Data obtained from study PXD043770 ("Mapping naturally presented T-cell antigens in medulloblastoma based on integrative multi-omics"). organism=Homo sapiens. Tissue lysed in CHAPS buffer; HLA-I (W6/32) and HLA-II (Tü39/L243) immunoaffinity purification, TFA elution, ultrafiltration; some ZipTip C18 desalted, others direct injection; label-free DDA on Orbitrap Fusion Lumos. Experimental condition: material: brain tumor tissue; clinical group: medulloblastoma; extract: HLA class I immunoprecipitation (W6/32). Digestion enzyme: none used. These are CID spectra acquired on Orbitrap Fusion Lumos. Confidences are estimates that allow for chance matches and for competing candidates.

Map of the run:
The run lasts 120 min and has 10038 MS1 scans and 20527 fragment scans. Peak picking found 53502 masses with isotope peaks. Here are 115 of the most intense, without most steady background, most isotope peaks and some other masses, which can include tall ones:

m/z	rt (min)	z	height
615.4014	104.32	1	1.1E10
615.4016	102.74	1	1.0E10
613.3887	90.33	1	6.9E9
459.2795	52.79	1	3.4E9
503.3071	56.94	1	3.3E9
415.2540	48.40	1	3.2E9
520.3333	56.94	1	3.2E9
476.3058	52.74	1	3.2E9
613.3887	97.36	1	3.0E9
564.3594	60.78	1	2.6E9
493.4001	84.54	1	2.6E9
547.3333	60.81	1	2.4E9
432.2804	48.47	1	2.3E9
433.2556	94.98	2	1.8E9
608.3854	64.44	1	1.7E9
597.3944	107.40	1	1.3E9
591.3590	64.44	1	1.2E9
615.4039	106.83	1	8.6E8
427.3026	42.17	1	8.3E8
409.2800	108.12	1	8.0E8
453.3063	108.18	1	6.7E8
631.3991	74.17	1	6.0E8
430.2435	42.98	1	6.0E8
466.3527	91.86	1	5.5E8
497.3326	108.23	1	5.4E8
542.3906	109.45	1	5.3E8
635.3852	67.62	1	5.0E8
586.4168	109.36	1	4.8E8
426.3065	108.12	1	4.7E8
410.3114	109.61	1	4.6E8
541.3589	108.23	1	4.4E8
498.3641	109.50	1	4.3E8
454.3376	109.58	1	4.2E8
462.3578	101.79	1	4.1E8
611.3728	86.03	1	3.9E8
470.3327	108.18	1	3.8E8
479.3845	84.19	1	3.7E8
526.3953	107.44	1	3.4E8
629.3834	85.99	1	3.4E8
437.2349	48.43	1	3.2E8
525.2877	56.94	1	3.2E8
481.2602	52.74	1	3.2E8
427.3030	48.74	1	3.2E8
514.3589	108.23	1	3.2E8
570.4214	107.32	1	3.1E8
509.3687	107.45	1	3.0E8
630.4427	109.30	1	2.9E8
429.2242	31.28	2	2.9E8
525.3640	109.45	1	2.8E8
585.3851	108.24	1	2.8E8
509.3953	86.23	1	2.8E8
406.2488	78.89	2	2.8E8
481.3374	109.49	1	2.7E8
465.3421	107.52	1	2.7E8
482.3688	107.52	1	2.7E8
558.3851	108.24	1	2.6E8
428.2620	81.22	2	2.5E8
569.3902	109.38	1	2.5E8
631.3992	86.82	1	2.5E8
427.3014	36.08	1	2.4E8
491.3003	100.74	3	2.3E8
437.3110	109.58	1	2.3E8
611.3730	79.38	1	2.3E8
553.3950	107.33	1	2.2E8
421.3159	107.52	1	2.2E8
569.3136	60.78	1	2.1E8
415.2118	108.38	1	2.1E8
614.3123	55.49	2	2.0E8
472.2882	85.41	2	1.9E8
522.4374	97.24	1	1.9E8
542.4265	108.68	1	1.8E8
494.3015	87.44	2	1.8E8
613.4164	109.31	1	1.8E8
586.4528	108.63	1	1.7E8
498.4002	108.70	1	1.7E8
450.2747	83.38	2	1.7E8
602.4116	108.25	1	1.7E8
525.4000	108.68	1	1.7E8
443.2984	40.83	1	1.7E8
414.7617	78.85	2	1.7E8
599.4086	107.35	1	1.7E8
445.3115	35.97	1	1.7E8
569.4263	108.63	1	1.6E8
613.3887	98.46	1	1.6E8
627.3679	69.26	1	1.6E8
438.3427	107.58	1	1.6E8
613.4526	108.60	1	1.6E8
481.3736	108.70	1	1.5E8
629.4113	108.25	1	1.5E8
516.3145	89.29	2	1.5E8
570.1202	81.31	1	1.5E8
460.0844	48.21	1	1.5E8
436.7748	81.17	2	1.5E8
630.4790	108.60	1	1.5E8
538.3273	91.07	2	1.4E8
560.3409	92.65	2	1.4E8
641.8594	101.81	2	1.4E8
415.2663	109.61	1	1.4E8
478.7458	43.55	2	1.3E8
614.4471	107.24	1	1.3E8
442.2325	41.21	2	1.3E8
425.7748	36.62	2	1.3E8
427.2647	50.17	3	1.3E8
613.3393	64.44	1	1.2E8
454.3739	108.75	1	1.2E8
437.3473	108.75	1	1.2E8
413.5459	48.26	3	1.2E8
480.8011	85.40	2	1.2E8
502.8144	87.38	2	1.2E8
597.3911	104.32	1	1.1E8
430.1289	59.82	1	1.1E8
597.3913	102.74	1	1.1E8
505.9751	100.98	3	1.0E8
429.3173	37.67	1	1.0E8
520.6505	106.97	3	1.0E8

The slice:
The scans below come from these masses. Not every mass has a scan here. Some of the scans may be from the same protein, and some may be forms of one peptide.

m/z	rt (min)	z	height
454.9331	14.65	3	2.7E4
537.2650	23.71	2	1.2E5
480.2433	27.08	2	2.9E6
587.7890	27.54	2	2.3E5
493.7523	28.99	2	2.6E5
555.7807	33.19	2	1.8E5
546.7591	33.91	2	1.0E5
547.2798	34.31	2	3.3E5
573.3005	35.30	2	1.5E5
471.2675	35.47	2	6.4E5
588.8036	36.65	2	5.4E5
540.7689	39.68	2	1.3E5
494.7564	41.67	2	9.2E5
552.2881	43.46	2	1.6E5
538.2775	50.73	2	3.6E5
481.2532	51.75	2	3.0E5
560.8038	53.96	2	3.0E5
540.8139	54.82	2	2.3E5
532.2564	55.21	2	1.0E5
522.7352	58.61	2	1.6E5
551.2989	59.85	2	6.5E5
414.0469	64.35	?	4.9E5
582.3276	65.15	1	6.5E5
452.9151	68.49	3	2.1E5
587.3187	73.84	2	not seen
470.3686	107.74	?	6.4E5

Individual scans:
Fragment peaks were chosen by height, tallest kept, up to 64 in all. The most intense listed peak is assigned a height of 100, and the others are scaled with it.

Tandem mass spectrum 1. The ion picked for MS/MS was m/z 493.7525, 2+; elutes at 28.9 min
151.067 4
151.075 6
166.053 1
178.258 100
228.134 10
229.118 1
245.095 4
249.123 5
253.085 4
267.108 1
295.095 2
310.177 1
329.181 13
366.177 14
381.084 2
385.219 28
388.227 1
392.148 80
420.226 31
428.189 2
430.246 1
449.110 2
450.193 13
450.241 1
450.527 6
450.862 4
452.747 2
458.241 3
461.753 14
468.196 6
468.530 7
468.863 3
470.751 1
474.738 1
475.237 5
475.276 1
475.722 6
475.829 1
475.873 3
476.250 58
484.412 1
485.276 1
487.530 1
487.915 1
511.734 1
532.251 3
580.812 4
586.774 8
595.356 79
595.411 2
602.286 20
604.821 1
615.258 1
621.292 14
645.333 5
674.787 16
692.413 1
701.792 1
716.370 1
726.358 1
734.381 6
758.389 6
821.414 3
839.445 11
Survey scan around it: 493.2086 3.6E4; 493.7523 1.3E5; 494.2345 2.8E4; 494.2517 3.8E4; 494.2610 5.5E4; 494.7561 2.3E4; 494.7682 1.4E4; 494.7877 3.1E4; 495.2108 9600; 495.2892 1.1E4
Putative peptide: VERPLPM[Oxidation]E
Conf.: near certain
Protein: Hepatoma-derived growth factor (HDGF, P51858)
Labelled peaks:
229.118	b2
245.095	int. PM[Oxidation]
295.095	y2
385.219	b3
392.148	y3
420.226	b7++
461.753	precursor-CH4SO++
595.356	b5
602.286	y5
692.413	b6
758.389	y6
839.445	b7

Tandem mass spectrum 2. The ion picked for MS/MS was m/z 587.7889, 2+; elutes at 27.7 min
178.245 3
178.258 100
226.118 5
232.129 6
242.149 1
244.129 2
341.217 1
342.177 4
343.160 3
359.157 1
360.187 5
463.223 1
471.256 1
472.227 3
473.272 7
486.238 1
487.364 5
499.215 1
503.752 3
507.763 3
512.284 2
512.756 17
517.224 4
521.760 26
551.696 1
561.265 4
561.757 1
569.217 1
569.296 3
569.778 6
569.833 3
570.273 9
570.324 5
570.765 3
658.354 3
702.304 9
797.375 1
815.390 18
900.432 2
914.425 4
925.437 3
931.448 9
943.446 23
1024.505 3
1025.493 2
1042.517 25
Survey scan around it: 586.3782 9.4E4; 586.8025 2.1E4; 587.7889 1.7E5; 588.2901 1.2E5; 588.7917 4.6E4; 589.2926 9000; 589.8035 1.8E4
Putative peptide: DKDGTGQIQVN
Conf.: near certain
Protein: Calpain small subunit 1 (CAPNS1, P04632)
Labelled peaks:
226.118	b2-H2O
232.129	y2
242.149	int. QI
244.129	b2
341.217	int. IQV
342.177	y3-H2O
343.160	y3-NH3
359.157	b3
360.187	y3
463.223	b9-H2O++
472.227	b9++
473.272	y4
499.215	b5-H2O
512.756	b10-H2O++
517.224	b5
521.760	b10++
658.354	y6
702.304	b7
797.375	b8-H2O
815.390	b8
914.425	y9-NH3
925.437	b9-H2O
931.448	y9
943.446	b9
1024.505	b10-H2O
1025.493	b10-NH3
1042.517	b10

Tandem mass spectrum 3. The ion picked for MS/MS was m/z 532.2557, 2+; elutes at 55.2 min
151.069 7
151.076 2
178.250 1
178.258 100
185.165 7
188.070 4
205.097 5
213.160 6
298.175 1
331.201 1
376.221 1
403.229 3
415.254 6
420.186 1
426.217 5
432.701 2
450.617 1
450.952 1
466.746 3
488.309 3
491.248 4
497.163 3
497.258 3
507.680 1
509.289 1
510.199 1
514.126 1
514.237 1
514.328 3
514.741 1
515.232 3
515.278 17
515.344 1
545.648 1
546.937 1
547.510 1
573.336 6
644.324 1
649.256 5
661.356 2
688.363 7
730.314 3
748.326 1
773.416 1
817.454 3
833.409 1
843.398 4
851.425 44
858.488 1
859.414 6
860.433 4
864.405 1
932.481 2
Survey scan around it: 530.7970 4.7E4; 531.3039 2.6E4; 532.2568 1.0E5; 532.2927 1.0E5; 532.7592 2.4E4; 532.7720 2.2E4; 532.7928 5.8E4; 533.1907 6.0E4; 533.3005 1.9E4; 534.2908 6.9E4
Putative peptide: TTLVDNNTW
Conf.: very likely
Protein: Dolichyl-diphosphooligosaccharide--protein glycosyltransferase subunit STT3B (STT3B, Q8TCJ2)
Labelled peaks:
205.097	y1
298.175	b3-H2O
415.254	b4
420.186	y3
644.324	b6
649.256	y5
730.314	y6-H2O
748.326	y6
843.398	y7-H2O
859.414	b8
Another precursor seems to contribute: LVYDGIRDI (2+), giving b2 213.160, b3 376.221, y3 403.229, b4 491.248, y5 573.336, b6 661.356, y6 688.363, b7 817.454, y7 851.425, b8 932.481

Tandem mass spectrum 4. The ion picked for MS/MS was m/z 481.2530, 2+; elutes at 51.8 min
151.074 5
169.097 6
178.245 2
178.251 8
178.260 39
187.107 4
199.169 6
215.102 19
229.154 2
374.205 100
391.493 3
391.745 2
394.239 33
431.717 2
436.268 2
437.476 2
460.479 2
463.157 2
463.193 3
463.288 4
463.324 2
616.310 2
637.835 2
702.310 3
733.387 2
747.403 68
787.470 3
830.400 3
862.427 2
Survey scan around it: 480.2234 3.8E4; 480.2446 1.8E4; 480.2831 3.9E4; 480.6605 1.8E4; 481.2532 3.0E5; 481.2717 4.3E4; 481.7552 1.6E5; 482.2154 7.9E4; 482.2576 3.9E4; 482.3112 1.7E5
Putative peptide: VDPENFKL
Conf.: very likely
Protein: Hemoglobin subunit gamma-2 (HBG2, P69892) (or a close relative)
Labelled peaks:
187.107	a2
215.102	b2
374.205	y6++
431.717	y7++
616.310	int. PENFK
702.310	b6
747.403	y6
830.400	b7
862.427	y7

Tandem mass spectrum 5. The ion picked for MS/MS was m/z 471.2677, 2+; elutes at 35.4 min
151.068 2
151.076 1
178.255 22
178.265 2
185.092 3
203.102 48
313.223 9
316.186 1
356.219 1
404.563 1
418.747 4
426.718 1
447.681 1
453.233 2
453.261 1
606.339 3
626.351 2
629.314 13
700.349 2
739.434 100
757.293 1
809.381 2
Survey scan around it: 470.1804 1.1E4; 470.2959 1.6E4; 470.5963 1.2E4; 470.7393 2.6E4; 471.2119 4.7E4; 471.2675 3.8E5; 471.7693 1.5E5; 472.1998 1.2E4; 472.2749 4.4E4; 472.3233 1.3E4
Putative peptide: KIAPESIPS
Conf.: near certain
Protein: Surfactant protein C (SFTPC, P11686)
Labelled peaks:
185.092	y2-H2O
203.102	y2
313.223	b3
316.186	y3
418.747	b8++
626.351	b6
629.314	y6
700.349	y7
739.434	b7

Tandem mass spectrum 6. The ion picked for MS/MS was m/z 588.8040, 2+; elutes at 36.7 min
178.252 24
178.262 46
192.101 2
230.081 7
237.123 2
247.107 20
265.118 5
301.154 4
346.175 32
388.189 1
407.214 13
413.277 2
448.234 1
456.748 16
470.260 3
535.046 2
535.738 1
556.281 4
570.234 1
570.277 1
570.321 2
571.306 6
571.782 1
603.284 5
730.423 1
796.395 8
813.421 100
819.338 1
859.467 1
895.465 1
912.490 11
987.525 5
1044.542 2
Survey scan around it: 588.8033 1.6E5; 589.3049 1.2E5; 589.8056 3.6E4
Putative peptide: YTVPIREQGN
Conf.: near certain
Protein: Caveolin-1 (CAV1, Q03135)
Labelled peaks:
237.123	a2
247.107	b2-H2O
265.118	b2
346.175	b3-H2O
407.214	y7++
448.234	y8-NH3++
456.748	y8++
603.284	y5
730.423	b6
796.395	y7-NH3
813.421	y7
859.467	b7
895.465	y8-NH3
912.490	y8
987.525	b8
1044.542	b9

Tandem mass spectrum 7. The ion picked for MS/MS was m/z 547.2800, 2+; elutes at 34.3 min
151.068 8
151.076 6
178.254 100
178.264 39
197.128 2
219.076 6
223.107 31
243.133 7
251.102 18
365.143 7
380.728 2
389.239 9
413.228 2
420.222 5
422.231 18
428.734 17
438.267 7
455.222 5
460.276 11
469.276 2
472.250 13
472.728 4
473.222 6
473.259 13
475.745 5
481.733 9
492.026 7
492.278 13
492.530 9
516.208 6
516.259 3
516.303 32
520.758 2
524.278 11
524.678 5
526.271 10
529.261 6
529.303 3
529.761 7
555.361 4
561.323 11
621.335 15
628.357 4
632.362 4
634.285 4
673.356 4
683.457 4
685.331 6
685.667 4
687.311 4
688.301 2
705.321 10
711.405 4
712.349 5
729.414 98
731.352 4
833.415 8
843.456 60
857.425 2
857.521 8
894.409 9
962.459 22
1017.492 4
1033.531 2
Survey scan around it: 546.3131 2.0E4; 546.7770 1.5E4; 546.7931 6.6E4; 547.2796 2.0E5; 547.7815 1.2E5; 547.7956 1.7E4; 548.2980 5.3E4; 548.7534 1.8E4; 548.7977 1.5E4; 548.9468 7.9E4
Putative peptide: SYNPATAKEI
Conf.: near certain
Protein: Carbonic anhydrase 1 (CA1, P00915)
Labelled peaks:
223.107	a2
243.133	y2-H2O
251.102	b2
365.143	b3
389.239	y3
413.228	y8-H2O++
422.231	y8++
460.276	y4
469.276	int. PATAK
472.728	b9-H2O++
473.222	b9-NH3++
481.733	b9++
516.208	b5-NH3
561.323	y5
632.362	y6
634.285	b6
687.311	b7-H2O
688.301	b7-NH3
705.321	b7
711.405	y7-H2O
729.414	y7
833.415	b8
843.456	y8
962.459	b9

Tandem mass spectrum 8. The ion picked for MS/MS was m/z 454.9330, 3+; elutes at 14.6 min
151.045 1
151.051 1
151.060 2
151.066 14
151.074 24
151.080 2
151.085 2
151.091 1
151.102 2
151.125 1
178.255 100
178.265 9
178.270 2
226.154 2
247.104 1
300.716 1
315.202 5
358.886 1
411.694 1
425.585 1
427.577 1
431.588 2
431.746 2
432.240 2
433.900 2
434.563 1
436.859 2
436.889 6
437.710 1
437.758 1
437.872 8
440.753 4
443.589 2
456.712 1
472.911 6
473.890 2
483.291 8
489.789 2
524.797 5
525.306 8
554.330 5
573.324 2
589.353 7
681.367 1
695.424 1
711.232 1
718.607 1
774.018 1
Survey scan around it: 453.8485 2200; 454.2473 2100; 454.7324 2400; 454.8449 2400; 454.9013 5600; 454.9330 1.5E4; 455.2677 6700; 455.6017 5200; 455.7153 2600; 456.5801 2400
Putative peptide: GQKAPAQKAPAPKA
Conf.: near certain
Protein: Large ribosomal subunit protein eL14 (RPL14, P50914)
Labelled peaks:
315.202	y3
431.746	b9-H2O++
432.240	b9-NH3++
440.753	b9++
483.291	y5
489.789	y10++
524.797	b11++
525.306	y11++
554.330	y6
573.324	b12++
589.353	y12++
681.367	b7

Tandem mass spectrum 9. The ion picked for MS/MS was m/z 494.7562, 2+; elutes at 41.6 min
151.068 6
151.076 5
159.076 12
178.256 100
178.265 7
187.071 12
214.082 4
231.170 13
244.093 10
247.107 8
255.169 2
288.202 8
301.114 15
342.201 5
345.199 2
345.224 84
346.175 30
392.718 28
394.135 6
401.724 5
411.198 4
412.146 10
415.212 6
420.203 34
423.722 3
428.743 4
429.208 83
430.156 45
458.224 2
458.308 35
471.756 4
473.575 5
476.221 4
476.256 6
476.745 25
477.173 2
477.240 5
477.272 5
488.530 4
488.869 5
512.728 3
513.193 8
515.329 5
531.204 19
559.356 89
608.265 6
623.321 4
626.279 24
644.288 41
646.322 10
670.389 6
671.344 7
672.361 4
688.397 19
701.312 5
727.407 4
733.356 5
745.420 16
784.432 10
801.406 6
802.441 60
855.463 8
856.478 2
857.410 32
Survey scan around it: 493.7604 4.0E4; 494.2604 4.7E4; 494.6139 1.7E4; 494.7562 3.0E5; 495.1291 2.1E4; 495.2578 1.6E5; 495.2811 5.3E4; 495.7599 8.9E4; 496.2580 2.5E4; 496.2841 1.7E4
Putative peptide: DAGGETLGRL
Conf.: near certain
Protein: Hemoglobin subunit gamma-2 (HBG2, P69892) (or a close relative)
Labelled peaks:
159.076	a2
187.071	b2
244.093	b3
288.202	y2
301.114	b4
345.224	y3
392.718	y8-H2O++
401.724	y8++
412.146	b5-H2O
420.203	b9-H2O++
429.208	b9++
430.156	b5
458.308	y4
513.193	b6-H2O
531.204	b6
559.356	y5
626.279	b7-H2O
644.288	b7
670.389	y6-H2O
688.397	y6
701.312	b8
727.407	y7-H2O
745.420	y7
784.432	y8-H2O
802.441	y8
855.463	y9-H2O
857.410	b9

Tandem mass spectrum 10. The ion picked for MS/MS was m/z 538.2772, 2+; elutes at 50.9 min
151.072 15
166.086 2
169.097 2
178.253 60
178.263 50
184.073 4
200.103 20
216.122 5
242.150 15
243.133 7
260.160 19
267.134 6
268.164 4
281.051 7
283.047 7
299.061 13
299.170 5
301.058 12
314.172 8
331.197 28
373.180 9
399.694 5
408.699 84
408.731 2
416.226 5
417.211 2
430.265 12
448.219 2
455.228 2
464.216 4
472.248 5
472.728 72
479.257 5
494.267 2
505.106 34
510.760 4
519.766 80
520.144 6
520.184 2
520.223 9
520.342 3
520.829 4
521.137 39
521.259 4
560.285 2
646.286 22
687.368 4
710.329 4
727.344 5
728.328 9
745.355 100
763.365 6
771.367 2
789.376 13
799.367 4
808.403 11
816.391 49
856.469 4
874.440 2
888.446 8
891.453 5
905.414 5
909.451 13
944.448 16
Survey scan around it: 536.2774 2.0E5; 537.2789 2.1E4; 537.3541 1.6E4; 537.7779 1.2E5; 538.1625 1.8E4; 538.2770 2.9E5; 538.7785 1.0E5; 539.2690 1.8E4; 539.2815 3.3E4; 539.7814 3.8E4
Putative peptide: QLM[Oxidation]EQVAQL
Conf.: near certain
Protein: Dynactin subunit 1 (DCTN1, Q14203)
Labelled peaks:
242.150	b2
243.133	y2-NH3
260.160	y2
299.170	int. QVA
314.172	y3-NH3
331.197	y3
430.265	y4
646.286	b5
687.368	y6
727.344	b6-H2O
728.328	b6-NH3
745.355	b6
799.367	b7-NH3
816.391	b7
944.448	b8

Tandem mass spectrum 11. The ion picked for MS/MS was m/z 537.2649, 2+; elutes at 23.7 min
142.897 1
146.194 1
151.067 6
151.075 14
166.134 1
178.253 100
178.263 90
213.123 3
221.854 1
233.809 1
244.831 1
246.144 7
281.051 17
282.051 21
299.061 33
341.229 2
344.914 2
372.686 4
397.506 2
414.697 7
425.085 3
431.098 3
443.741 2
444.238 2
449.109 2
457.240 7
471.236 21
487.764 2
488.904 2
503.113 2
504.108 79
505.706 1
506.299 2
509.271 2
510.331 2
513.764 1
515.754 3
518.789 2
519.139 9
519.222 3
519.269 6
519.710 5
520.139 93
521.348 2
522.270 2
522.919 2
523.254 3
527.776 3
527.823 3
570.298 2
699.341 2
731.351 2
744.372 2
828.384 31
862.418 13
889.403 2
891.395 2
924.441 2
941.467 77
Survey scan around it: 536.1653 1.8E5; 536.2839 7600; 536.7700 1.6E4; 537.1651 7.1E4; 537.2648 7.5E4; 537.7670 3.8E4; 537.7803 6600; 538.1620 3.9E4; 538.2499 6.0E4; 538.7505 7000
Putative peptide: AIRNDEELN
Conf.: very likely
Protein: Histone H2A type 1-B/E (H2AC4, P04908) (or a close relative)
Labelled peaks:
246.144	y2
341.229	b3
414.697	b7++
471.236	b8++
570.298	b5
699.341	b6
828.384	b7
889.403	y7
924.441	b8-NH3
941.467	b8

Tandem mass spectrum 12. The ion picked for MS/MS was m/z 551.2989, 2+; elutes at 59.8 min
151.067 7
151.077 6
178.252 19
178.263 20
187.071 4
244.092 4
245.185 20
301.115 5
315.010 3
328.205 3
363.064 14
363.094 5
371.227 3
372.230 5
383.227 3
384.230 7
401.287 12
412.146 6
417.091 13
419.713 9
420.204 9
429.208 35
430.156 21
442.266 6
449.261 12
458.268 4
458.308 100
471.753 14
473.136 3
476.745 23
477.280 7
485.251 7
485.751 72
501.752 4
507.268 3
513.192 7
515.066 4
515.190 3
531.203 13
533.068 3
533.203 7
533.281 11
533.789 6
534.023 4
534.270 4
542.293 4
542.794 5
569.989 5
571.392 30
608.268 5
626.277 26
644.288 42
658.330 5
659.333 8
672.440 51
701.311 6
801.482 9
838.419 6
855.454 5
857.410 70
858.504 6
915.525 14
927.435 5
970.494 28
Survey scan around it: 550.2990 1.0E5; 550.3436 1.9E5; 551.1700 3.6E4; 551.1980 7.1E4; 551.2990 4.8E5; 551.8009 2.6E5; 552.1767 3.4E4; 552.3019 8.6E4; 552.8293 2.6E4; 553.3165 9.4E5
Against scan 9, this peptide measures about 113.09 Da heavier. Recurring here: that scan's b3, b4, b5, b6, b7, b8, b9 and b9++. Moved by the same mass: scan 9's y2 to 401.287 (y3 here), y3 to 458.308 (y4 here), y4 to 571.392 (y5 here), y5 to 672.440 (y6 here), y6 to 801.482 (y7 here).
Putative peptide: DAGGETLGRLL
Conf.: near certain
Protein: Hemoglobin subunit gamma-2 (HBG2, P69892) (or a close relative)
Labelled peaks:
187.071	b2
244.092	b3
245.185	y2
301.115	b4
401.287	y3
412.146	b5-H2O
420.204	b9-H2O++
429.208	b9++
430.156	b5
449.261	y9-H2O++
458.268	y9++
458.308	y4
476.745	b10-H2O++
485.751	b10++
513.192	b6-H2O
531.203	b6
542.293	precursor-H2O++
542.794	precursor-H2O++ iso1
571.392	y5
626.277	b7-H2O
644.288	b7
672.440	y6
701.311	b8
801.482	y7
857.410	b9
858.504	y8
915.525	y9
970.494	b10

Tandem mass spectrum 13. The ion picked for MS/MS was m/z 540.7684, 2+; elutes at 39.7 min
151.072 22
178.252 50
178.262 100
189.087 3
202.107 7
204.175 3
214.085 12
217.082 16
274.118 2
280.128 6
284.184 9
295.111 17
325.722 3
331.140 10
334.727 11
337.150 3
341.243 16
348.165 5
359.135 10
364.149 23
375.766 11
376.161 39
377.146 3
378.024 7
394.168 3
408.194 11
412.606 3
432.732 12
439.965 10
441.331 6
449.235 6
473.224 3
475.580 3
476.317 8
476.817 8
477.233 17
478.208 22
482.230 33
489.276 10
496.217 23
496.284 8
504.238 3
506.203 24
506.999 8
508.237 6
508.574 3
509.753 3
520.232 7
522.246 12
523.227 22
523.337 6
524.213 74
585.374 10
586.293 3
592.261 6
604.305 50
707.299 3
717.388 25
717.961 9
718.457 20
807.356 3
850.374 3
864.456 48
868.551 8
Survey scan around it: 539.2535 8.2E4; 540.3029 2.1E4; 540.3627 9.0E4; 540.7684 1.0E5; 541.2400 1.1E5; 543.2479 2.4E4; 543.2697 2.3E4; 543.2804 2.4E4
Putative peptide: SEFIDSQRV
Conf.: near certain
Protein: Pre-mRNA-processing-splicing factor 8 (PRPF8, Q6P2Q9)
Labelled peaks:
189.087	a2
217.082	b2
364.149	b3
432.732	y7++
473.224	b8-H2O++
477.233	b4
482.230	b8++
489.276	y4
586.293	y5-H2O
592.261	b5
604.305	y5
717.388	y6
807.356	b7
864.456	y7

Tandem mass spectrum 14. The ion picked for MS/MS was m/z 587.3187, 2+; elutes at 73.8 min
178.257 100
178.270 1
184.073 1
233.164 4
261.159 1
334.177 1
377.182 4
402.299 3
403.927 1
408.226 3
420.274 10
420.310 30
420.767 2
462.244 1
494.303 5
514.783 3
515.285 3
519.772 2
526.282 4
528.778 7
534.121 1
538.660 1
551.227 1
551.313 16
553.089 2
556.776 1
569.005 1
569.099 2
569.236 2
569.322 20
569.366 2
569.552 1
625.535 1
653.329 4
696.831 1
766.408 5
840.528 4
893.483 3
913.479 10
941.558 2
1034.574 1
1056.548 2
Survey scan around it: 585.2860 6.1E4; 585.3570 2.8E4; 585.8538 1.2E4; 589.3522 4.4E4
Putative peptide: FLFLDRTYV
Conf.: near certain
Protein: Cullin-4A (CUL4A, Q13619) (or a close relative)
Labelled peaks:
233.164	a2
261.159	b2
408.226	b3
519.772	b8-H2O++
528.778	b8++
653.329	y5
766.408	y6
893.483	b7
913.479	y7
1056.548	b8

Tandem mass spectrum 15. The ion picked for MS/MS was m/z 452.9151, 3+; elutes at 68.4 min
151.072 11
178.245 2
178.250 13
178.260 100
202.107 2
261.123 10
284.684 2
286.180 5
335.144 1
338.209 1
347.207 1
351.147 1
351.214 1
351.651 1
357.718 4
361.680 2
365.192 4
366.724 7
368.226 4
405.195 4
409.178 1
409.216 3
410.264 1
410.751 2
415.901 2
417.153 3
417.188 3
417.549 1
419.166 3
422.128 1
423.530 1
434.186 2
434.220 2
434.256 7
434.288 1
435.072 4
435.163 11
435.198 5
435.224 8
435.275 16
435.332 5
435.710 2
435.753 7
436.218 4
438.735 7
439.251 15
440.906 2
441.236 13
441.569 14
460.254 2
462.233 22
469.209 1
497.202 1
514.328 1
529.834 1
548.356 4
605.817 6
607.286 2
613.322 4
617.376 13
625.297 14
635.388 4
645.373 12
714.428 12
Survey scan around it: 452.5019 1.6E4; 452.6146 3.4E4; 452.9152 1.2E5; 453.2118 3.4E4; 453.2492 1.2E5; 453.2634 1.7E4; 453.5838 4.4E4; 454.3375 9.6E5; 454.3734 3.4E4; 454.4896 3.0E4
Putative peptide: KAFDYPSLFRI
Conf.: near certain
Protein: Zinc finger protein 627 (ZNF627, Q7L945)
Labelled peaks:
347.207	b3
357.718	y6-H2O++
361.680	b6++
366.724	y6++
405.195	b7++
435.275	y3
439.251	y7-H2O++
462.233	b4
497.202	int. AFDY
548.356	y4
605.817	y10-H2O++
607.286	b5-H2O
613.322	b10++
617.376	y5-H2O
625.297	b5
635.388	y5
714.428	y6-H2O

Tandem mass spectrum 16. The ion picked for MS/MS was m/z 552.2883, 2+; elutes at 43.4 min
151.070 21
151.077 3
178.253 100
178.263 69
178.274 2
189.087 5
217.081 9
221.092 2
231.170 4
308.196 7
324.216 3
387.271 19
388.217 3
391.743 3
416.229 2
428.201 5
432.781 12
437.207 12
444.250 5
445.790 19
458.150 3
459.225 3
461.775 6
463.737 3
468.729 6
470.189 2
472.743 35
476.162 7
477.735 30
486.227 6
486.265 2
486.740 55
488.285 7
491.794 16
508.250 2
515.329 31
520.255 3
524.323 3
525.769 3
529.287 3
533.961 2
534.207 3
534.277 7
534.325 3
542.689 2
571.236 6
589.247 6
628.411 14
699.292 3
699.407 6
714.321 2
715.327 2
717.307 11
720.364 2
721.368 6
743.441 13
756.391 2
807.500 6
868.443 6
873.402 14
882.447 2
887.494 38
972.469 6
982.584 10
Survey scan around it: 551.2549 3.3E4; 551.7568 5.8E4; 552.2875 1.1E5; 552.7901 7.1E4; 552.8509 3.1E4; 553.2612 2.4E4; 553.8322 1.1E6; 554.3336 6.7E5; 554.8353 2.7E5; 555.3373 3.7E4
Putative peptide: SEGSDIQRVL
Conf.: near certain
Protein: Probable ATP-dependent RNA helicase DDX60-like (DDX60L, Q5H9U9)
Labelled peaks:
189.087	a2
217.081	b2
231.170	y2
387.271	y3
428.201	b8-H2O++
437.207	b8++
444.250	y8++
458.150	b5-H2O
476.162	b5
477.735	b9-H2O++
486.740	b9++
515.329	y4
571.236	b6-H2O
589.247	b6
628.411	y5
699.292	b7-H2O
717.307	b7
743.441	y6
873.402	b8
887.494	y8
972.469	b9

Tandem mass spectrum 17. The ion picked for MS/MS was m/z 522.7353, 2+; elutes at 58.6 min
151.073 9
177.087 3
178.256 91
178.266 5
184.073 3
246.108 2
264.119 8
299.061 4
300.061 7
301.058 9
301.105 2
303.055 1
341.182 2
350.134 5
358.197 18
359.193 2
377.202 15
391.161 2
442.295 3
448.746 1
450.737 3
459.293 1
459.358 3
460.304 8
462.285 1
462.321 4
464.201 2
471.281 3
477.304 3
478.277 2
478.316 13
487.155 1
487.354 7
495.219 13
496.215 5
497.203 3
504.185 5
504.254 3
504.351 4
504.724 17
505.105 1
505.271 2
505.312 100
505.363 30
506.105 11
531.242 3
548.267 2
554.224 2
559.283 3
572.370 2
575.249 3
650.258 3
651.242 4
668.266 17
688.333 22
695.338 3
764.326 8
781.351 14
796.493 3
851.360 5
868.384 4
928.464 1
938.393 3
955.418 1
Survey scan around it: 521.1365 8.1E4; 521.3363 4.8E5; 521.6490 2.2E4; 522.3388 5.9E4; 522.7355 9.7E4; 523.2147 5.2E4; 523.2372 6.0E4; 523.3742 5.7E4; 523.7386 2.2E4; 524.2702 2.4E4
Putative peptide: FDSFGNLSSA
Conf.: near certain
Protein: Hemoglobin subunit gamma-2 (HBG2, P69892) (or a close relative)
Labelled peaks:
177.087	y2
246.108	y3-H2O
264.119	y3
350.134	b3
359.193	y4-H2O
377.202	y4
497.203	b4
531.242	y6-NH3
548.267	y6
554.224	b5
650.258	b6-H2O
651.242	b6-NH3
668.266	b6
695.338	y7
764.326	b7-NH3
781.351	b7
851.360	b8-NH3
868.384	b8
938.393	b9-NH3
955.418	b9

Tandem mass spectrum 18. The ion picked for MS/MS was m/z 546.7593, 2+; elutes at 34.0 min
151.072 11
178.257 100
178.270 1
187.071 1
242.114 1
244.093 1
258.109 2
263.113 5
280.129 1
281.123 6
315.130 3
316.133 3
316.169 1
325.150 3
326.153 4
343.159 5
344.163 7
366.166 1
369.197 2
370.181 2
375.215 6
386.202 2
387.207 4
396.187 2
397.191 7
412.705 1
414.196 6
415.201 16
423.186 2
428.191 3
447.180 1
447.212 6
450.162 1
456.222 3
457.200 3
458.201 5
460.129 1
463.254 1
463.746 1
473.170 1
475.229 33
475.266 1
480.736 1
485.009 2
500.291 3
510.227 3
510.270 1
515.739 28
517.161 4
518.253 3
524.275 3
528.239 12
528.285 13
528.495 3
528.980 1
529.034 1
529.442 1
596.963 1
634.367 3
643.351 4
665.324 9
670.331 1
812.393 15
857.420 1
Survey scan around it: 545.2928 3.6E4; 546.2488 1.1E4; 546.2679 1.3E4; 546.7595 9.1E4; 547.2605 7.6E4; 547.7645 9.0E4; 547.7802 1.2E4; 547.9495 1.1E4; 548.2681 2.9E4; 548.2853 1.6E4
Putative peptide: [Acetyl]-THFNKGPSY
Conf.: near certain
Protein: Calponin-3 (CNN3, Q15417)
Labelled peaks:
242.114	int. GPS
263.113	b2-H2O
281.123	b2
366.166	y3
412.705	b7++
423.186	y4
428.191	b3
447.212	b8-H2O++
456.222	b8++
475.229	y8++
665.324	y6
670.331	b5
812.393	y7

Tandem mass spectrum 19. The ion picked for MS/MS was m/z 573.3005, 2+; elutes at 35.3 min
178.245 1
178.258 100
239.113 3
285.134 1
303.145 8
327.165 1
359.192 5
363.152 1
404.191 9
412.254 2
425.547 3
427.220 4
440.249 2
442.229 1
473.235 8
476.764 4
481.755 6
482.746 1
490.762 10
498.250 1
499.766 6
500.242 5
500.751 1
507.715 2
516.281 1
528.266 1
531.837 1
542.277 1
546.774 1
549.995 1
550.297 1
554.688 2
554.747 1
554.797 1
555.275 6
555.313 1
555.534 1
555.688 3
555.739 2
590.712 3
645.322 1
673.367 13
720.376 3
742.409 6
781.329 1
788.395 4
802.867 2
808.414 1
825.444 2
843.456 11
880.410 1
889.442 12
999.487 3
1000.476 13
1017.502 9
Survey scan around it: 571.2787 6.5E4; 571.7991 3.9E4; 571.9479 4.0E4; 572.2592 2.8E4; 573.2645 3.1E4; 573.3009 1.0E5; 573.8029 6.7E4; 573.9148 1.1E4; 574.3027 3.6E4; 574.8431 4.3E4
Putative peptide: KQTDVGITHF
Conf.: near certain
Protein: Pre-mRNA-processing-splicing factor 8 (PRPF8, Q6P2Q9)
Labelled peaks:
239.113	int. TH
285.134	y2-H2O
303.145	y2
404.191	y3
473.235	b4
481.755	b9-H2O++
490.762	b9++
555.275	b5-NH3
673.367	y6
742.409	b7
788.395	y7
825.444	b8-H2O
843.456	b8
889.442	y8
999.487	y9-H2O
1000.476	y9-NH3
1017.502	y9

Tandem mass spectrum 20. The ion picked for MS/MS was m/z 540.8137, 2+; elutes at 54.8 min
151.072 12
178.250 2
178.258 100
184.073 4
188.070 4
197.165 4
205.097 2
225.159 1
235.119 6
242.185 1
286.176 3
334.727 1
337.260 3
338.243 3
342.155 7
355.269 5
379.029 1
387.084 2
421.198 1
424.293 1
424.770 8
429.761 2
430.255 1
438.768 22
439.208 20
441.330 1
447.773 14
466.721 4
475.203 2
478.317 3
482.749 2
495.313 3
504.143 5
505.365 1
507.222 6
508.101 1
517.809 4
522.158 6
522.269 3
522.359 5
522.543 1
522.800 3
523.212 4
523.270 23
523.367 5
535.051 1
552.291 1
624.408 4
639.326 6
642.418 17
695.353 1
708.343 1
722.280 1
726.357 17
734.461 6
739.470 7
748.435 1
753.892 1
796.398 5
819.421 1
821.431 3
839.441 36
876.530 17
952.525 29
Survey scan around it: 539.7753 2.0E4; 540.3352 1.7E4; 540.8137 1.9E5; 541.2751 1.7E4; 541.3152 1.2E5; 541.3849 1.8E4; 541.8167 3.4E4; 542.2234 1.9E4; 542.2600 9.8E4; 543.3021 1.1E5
Putative peptide: KLLSSLPHW
Conf.: near certain
Protein: Putative HERC2-like protein 3 (HERC2P3, Q9BVR0)
Labelled peaks:
205.097	y1
225.159	b2-NH3
235.119	int. PH
242.185	b2
337.260	b3-H2O
338.243	b3-NH3
342.155	y2
355.269	b3
421.198	y3-H2O
424.293	b4-H2O
429.761	b8-H2O++
430.255	b8-NH3++
438.768	b8++
439.208	y3
552.291	y4
624.408	b6-H2O
639.326	y5
642.418	b6
708.343	y6-H2O
726.357	y6
739.470	b7
821.431	y7-H2O
839.441	y7
876.530	b8
952.525	y8

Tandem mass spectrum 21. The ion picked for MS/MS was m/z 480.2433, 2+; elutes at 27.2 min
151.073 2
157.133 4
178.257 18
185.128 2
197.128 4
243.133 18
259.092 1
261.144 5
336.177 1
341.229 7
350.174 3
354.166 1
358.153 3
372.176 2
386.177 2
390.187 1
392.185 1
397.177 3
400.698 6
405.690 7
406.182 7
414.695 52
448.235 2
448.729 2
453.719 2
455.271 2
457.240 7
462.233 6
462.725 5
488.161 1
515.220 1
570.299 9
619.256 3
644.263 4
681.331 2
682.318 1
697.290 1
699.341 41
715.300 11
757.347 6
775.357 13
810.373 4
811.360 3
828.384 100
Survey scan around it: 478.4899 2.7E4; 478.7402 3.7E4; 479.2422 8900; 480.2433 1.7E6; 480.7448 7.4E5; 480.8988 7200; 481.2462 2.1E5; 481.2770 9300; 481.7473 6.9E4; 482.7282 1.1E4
Compared with scan 11, this peptide measures about 114.04 Da lighter. Recurring here: that scan's b3, b5, b6, b7 and b7++. Shifted by that mass: scan 11's y7 to 775.357 (y6 here).
Putative peptide: AIRNDEEL
Conf.: near certain
Protein: Histone H2A type 1-B/E (H2AC4, P04908) (or a close relative)
Labelled peaks:
157.133	a2
185.128	b2
243.133	y2-H2O
259.092	int. EE
261.144	y2
341.229	b3
350.174	b6++
372.176	y3-H2O
386.177	int. RND
390.187	y3
405.690	b7-H2O++
406.182	b7-NH3++
414.695	b7++
455.271	b4
488.161	int. NDEE
515.220	int. RNDE
570.299	b5
619.256	y5
681.331	b6-H2O
682.318	b6-NH3
699.341	b6
757.347	y6-H2O
775.357	y6
810.373	b7-H2O
811.360	b7-NH3
828.384	b7

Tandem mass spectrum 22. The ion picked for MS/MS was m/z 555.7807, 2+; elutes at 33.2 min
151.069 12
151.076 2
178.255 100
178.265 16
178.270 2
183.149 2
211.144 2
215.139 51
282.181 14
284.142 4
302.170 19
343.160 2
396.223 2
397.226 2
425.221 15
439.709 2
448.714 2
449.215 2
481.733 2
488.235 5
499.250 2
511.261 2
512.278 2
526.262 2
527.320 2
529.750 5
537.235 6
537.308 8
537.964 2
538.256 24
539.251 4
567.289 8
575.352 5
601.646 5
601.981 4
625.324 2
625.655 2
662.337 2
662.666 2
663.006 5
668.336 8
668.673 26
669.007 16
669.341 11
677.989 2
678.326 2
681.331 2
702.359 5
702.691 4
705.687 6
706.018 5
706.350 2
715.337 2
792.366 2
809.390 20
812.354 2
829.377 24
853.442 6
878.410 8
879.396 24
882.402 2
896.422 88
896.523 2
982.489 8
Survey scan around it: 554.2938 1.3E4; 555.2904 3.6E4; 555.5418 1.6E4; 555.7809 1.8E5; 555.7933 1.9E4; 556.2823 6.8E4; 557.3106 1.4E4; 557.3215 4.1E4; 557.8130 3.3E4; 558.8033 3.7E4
Putative peptide: PIANGNNQSPV
Conf.: near certain
Protein: Carbonic anhydrase 1 (CA1, P00915)
Labelled peaks:
183.149	a2
211.144	b2
215.139	y2
282.181	b3
302.170	y3
396.223	b4
526.262	y5-H2O
567.289	b6
681.331	b7
715.337	y7
792.366	b8-NH3
809.390	b8
812.354	y8-NH3
829.377	y8
878.410	b9-H2O
879.396	b9-NH3
882.402	y9-H2O
896.422	b9

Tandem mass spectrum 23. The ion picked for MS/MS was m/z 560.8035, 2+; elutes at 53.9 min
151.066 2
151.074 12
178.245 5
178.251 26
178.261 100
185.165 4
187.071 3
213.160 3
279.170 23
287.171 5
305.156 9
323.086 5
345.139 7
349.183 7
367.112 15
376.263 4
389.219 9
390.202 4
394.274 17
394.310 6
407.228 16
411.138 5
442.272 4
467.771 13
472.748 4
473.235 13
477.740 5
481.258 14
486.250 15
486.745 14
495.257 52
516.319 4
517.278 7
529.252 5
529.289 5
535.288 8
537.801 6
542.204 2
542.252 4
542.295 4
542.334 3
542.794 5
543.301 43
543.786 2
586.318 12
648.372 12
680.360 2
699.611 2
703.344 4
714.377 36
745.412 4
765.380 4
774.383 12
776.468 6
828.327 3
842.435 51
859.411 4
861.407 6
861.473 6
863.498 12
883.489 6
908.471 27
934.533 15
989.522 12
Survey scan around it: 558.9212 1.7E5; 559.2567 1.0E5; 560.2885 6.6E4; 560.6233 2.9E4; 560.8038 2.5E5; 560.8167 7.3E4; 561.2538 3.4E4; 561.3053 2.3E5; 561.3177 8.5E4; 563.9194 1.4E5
Putative peptide: GEASKLQQFL
Conf.: near certain
Protein: Spectrin beta chain, non-erythrocytic 1 (SPTBN1, Q01082)
Labelled peaks:
187.071	b2
279.170	y2
287.171	int. ASK
345.139	b4
389.219	y3-H2O
390.202	y3-NH3
407.228	y3
467.771	y8++
473.235	b5
486.250	b9-H2O++
486.745	b9-NH3++
495.257	b9++
517.278	y4-H2O
535.288	y4
586.318	b6
648.372	y5
714.377	b7
776.468	y6
842.435	b8
863.498	y7
934.533	y8
Another precursor seems to contribute: VLYEKDIQL (2+), giving b2 213.160, y6 745.412, b7 861.473, y7 908.471, b8 989.522

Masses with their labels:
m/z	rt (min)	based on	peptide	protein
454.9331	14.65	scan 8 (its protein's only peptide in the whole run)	GQKAPAQKAPAPKA	RPL14 (rests on one peptide)
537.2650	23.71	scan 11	AIRNDEELN	H2AC4 (or a close relative)
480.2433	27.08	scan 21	AIRNDEEL	H2AC4 (or a close relative)
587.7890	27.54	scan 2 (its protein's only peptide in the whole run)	DKDGTGQIQVN	CAPNS1 (rests on one peptide)
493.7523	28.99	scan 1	VERPLPM[Oxidation]E	HDGF
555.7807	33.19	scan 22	PIANGNNQSPV	CA1
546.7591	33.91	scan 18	[Acetyl]-THFNKGPSY	CNN3
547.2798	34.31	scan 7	SYNPATAKEI	CA1
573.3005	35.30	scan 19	KQTDVGITHF	PRPF8
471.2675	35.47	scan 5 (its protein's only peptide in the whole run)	KIAPESIPS	SFTPC (rests on one peptide)
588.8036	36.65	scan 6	YTVPIREQGN	CAV1
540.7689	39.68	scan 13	SEFIDSQRV	PRPF8
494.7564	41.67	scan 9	DAGGETLGRL	HBG2 (or a close relative)
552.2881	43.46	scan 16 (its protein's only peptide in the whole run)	SEGSDIQRVL	DDX60L (rests on one peptide)
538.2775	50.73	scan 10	QLM[Oxidation]EQVAQL	DCTN1
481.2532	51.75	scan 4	VDPENFKL	HBG2 (or a close relative)
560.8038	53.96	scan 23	GEASKLQQFL	SPTBN1
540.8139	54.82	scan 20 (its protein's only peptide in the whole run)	KLLSSLPHW	HERC2P3 (rests on one peptide)
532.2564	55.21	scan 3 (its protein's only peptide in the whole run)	TTLVDNNTW	STT3B (rests on one peptide)
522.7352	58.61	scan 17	FDSFGNLSSA	HBG2 (or a close relative)
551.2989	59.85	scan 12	DAGGETLGRLL	HBG2 (or a close relative)
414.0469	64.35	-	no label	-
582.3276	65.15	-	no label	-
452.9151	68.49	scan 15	KAFDYPSLFRI	ZNF627
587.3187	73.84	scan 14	FLFLDRTYV	CUL4A (or a close relative)
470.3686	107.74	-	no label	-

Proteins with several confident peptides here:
- Scans 4, 9, 12 and 17: 4 peptides of Hemoglobin subunit gamma-2 (HBG2, P69892). These scans cover residues 23-33, 43-52 and 99-106 of its 147 residues. Each could also come from a close relative.
- Scans 7 and 22: 2 peptides of Carbonic anhydrase 1 (CA1, P00915). These scans cover residues 22-32 and 51-60 of its 261 residues.
- Scans 11 and 21: 2 peptides of Histone H2A type 1-B/E (H2AC4, P04908). These scans cover residues 87-95 of its 130 residues. Each could also come from a close relative.
- Scans 13 and 19: 2 peptides of Pre-mRNA-processing-splicing factor 8 (PRPF8, Q6P2Q9). These scans cover residues 1344-1353 and 1377-1385 of its 2335 residues.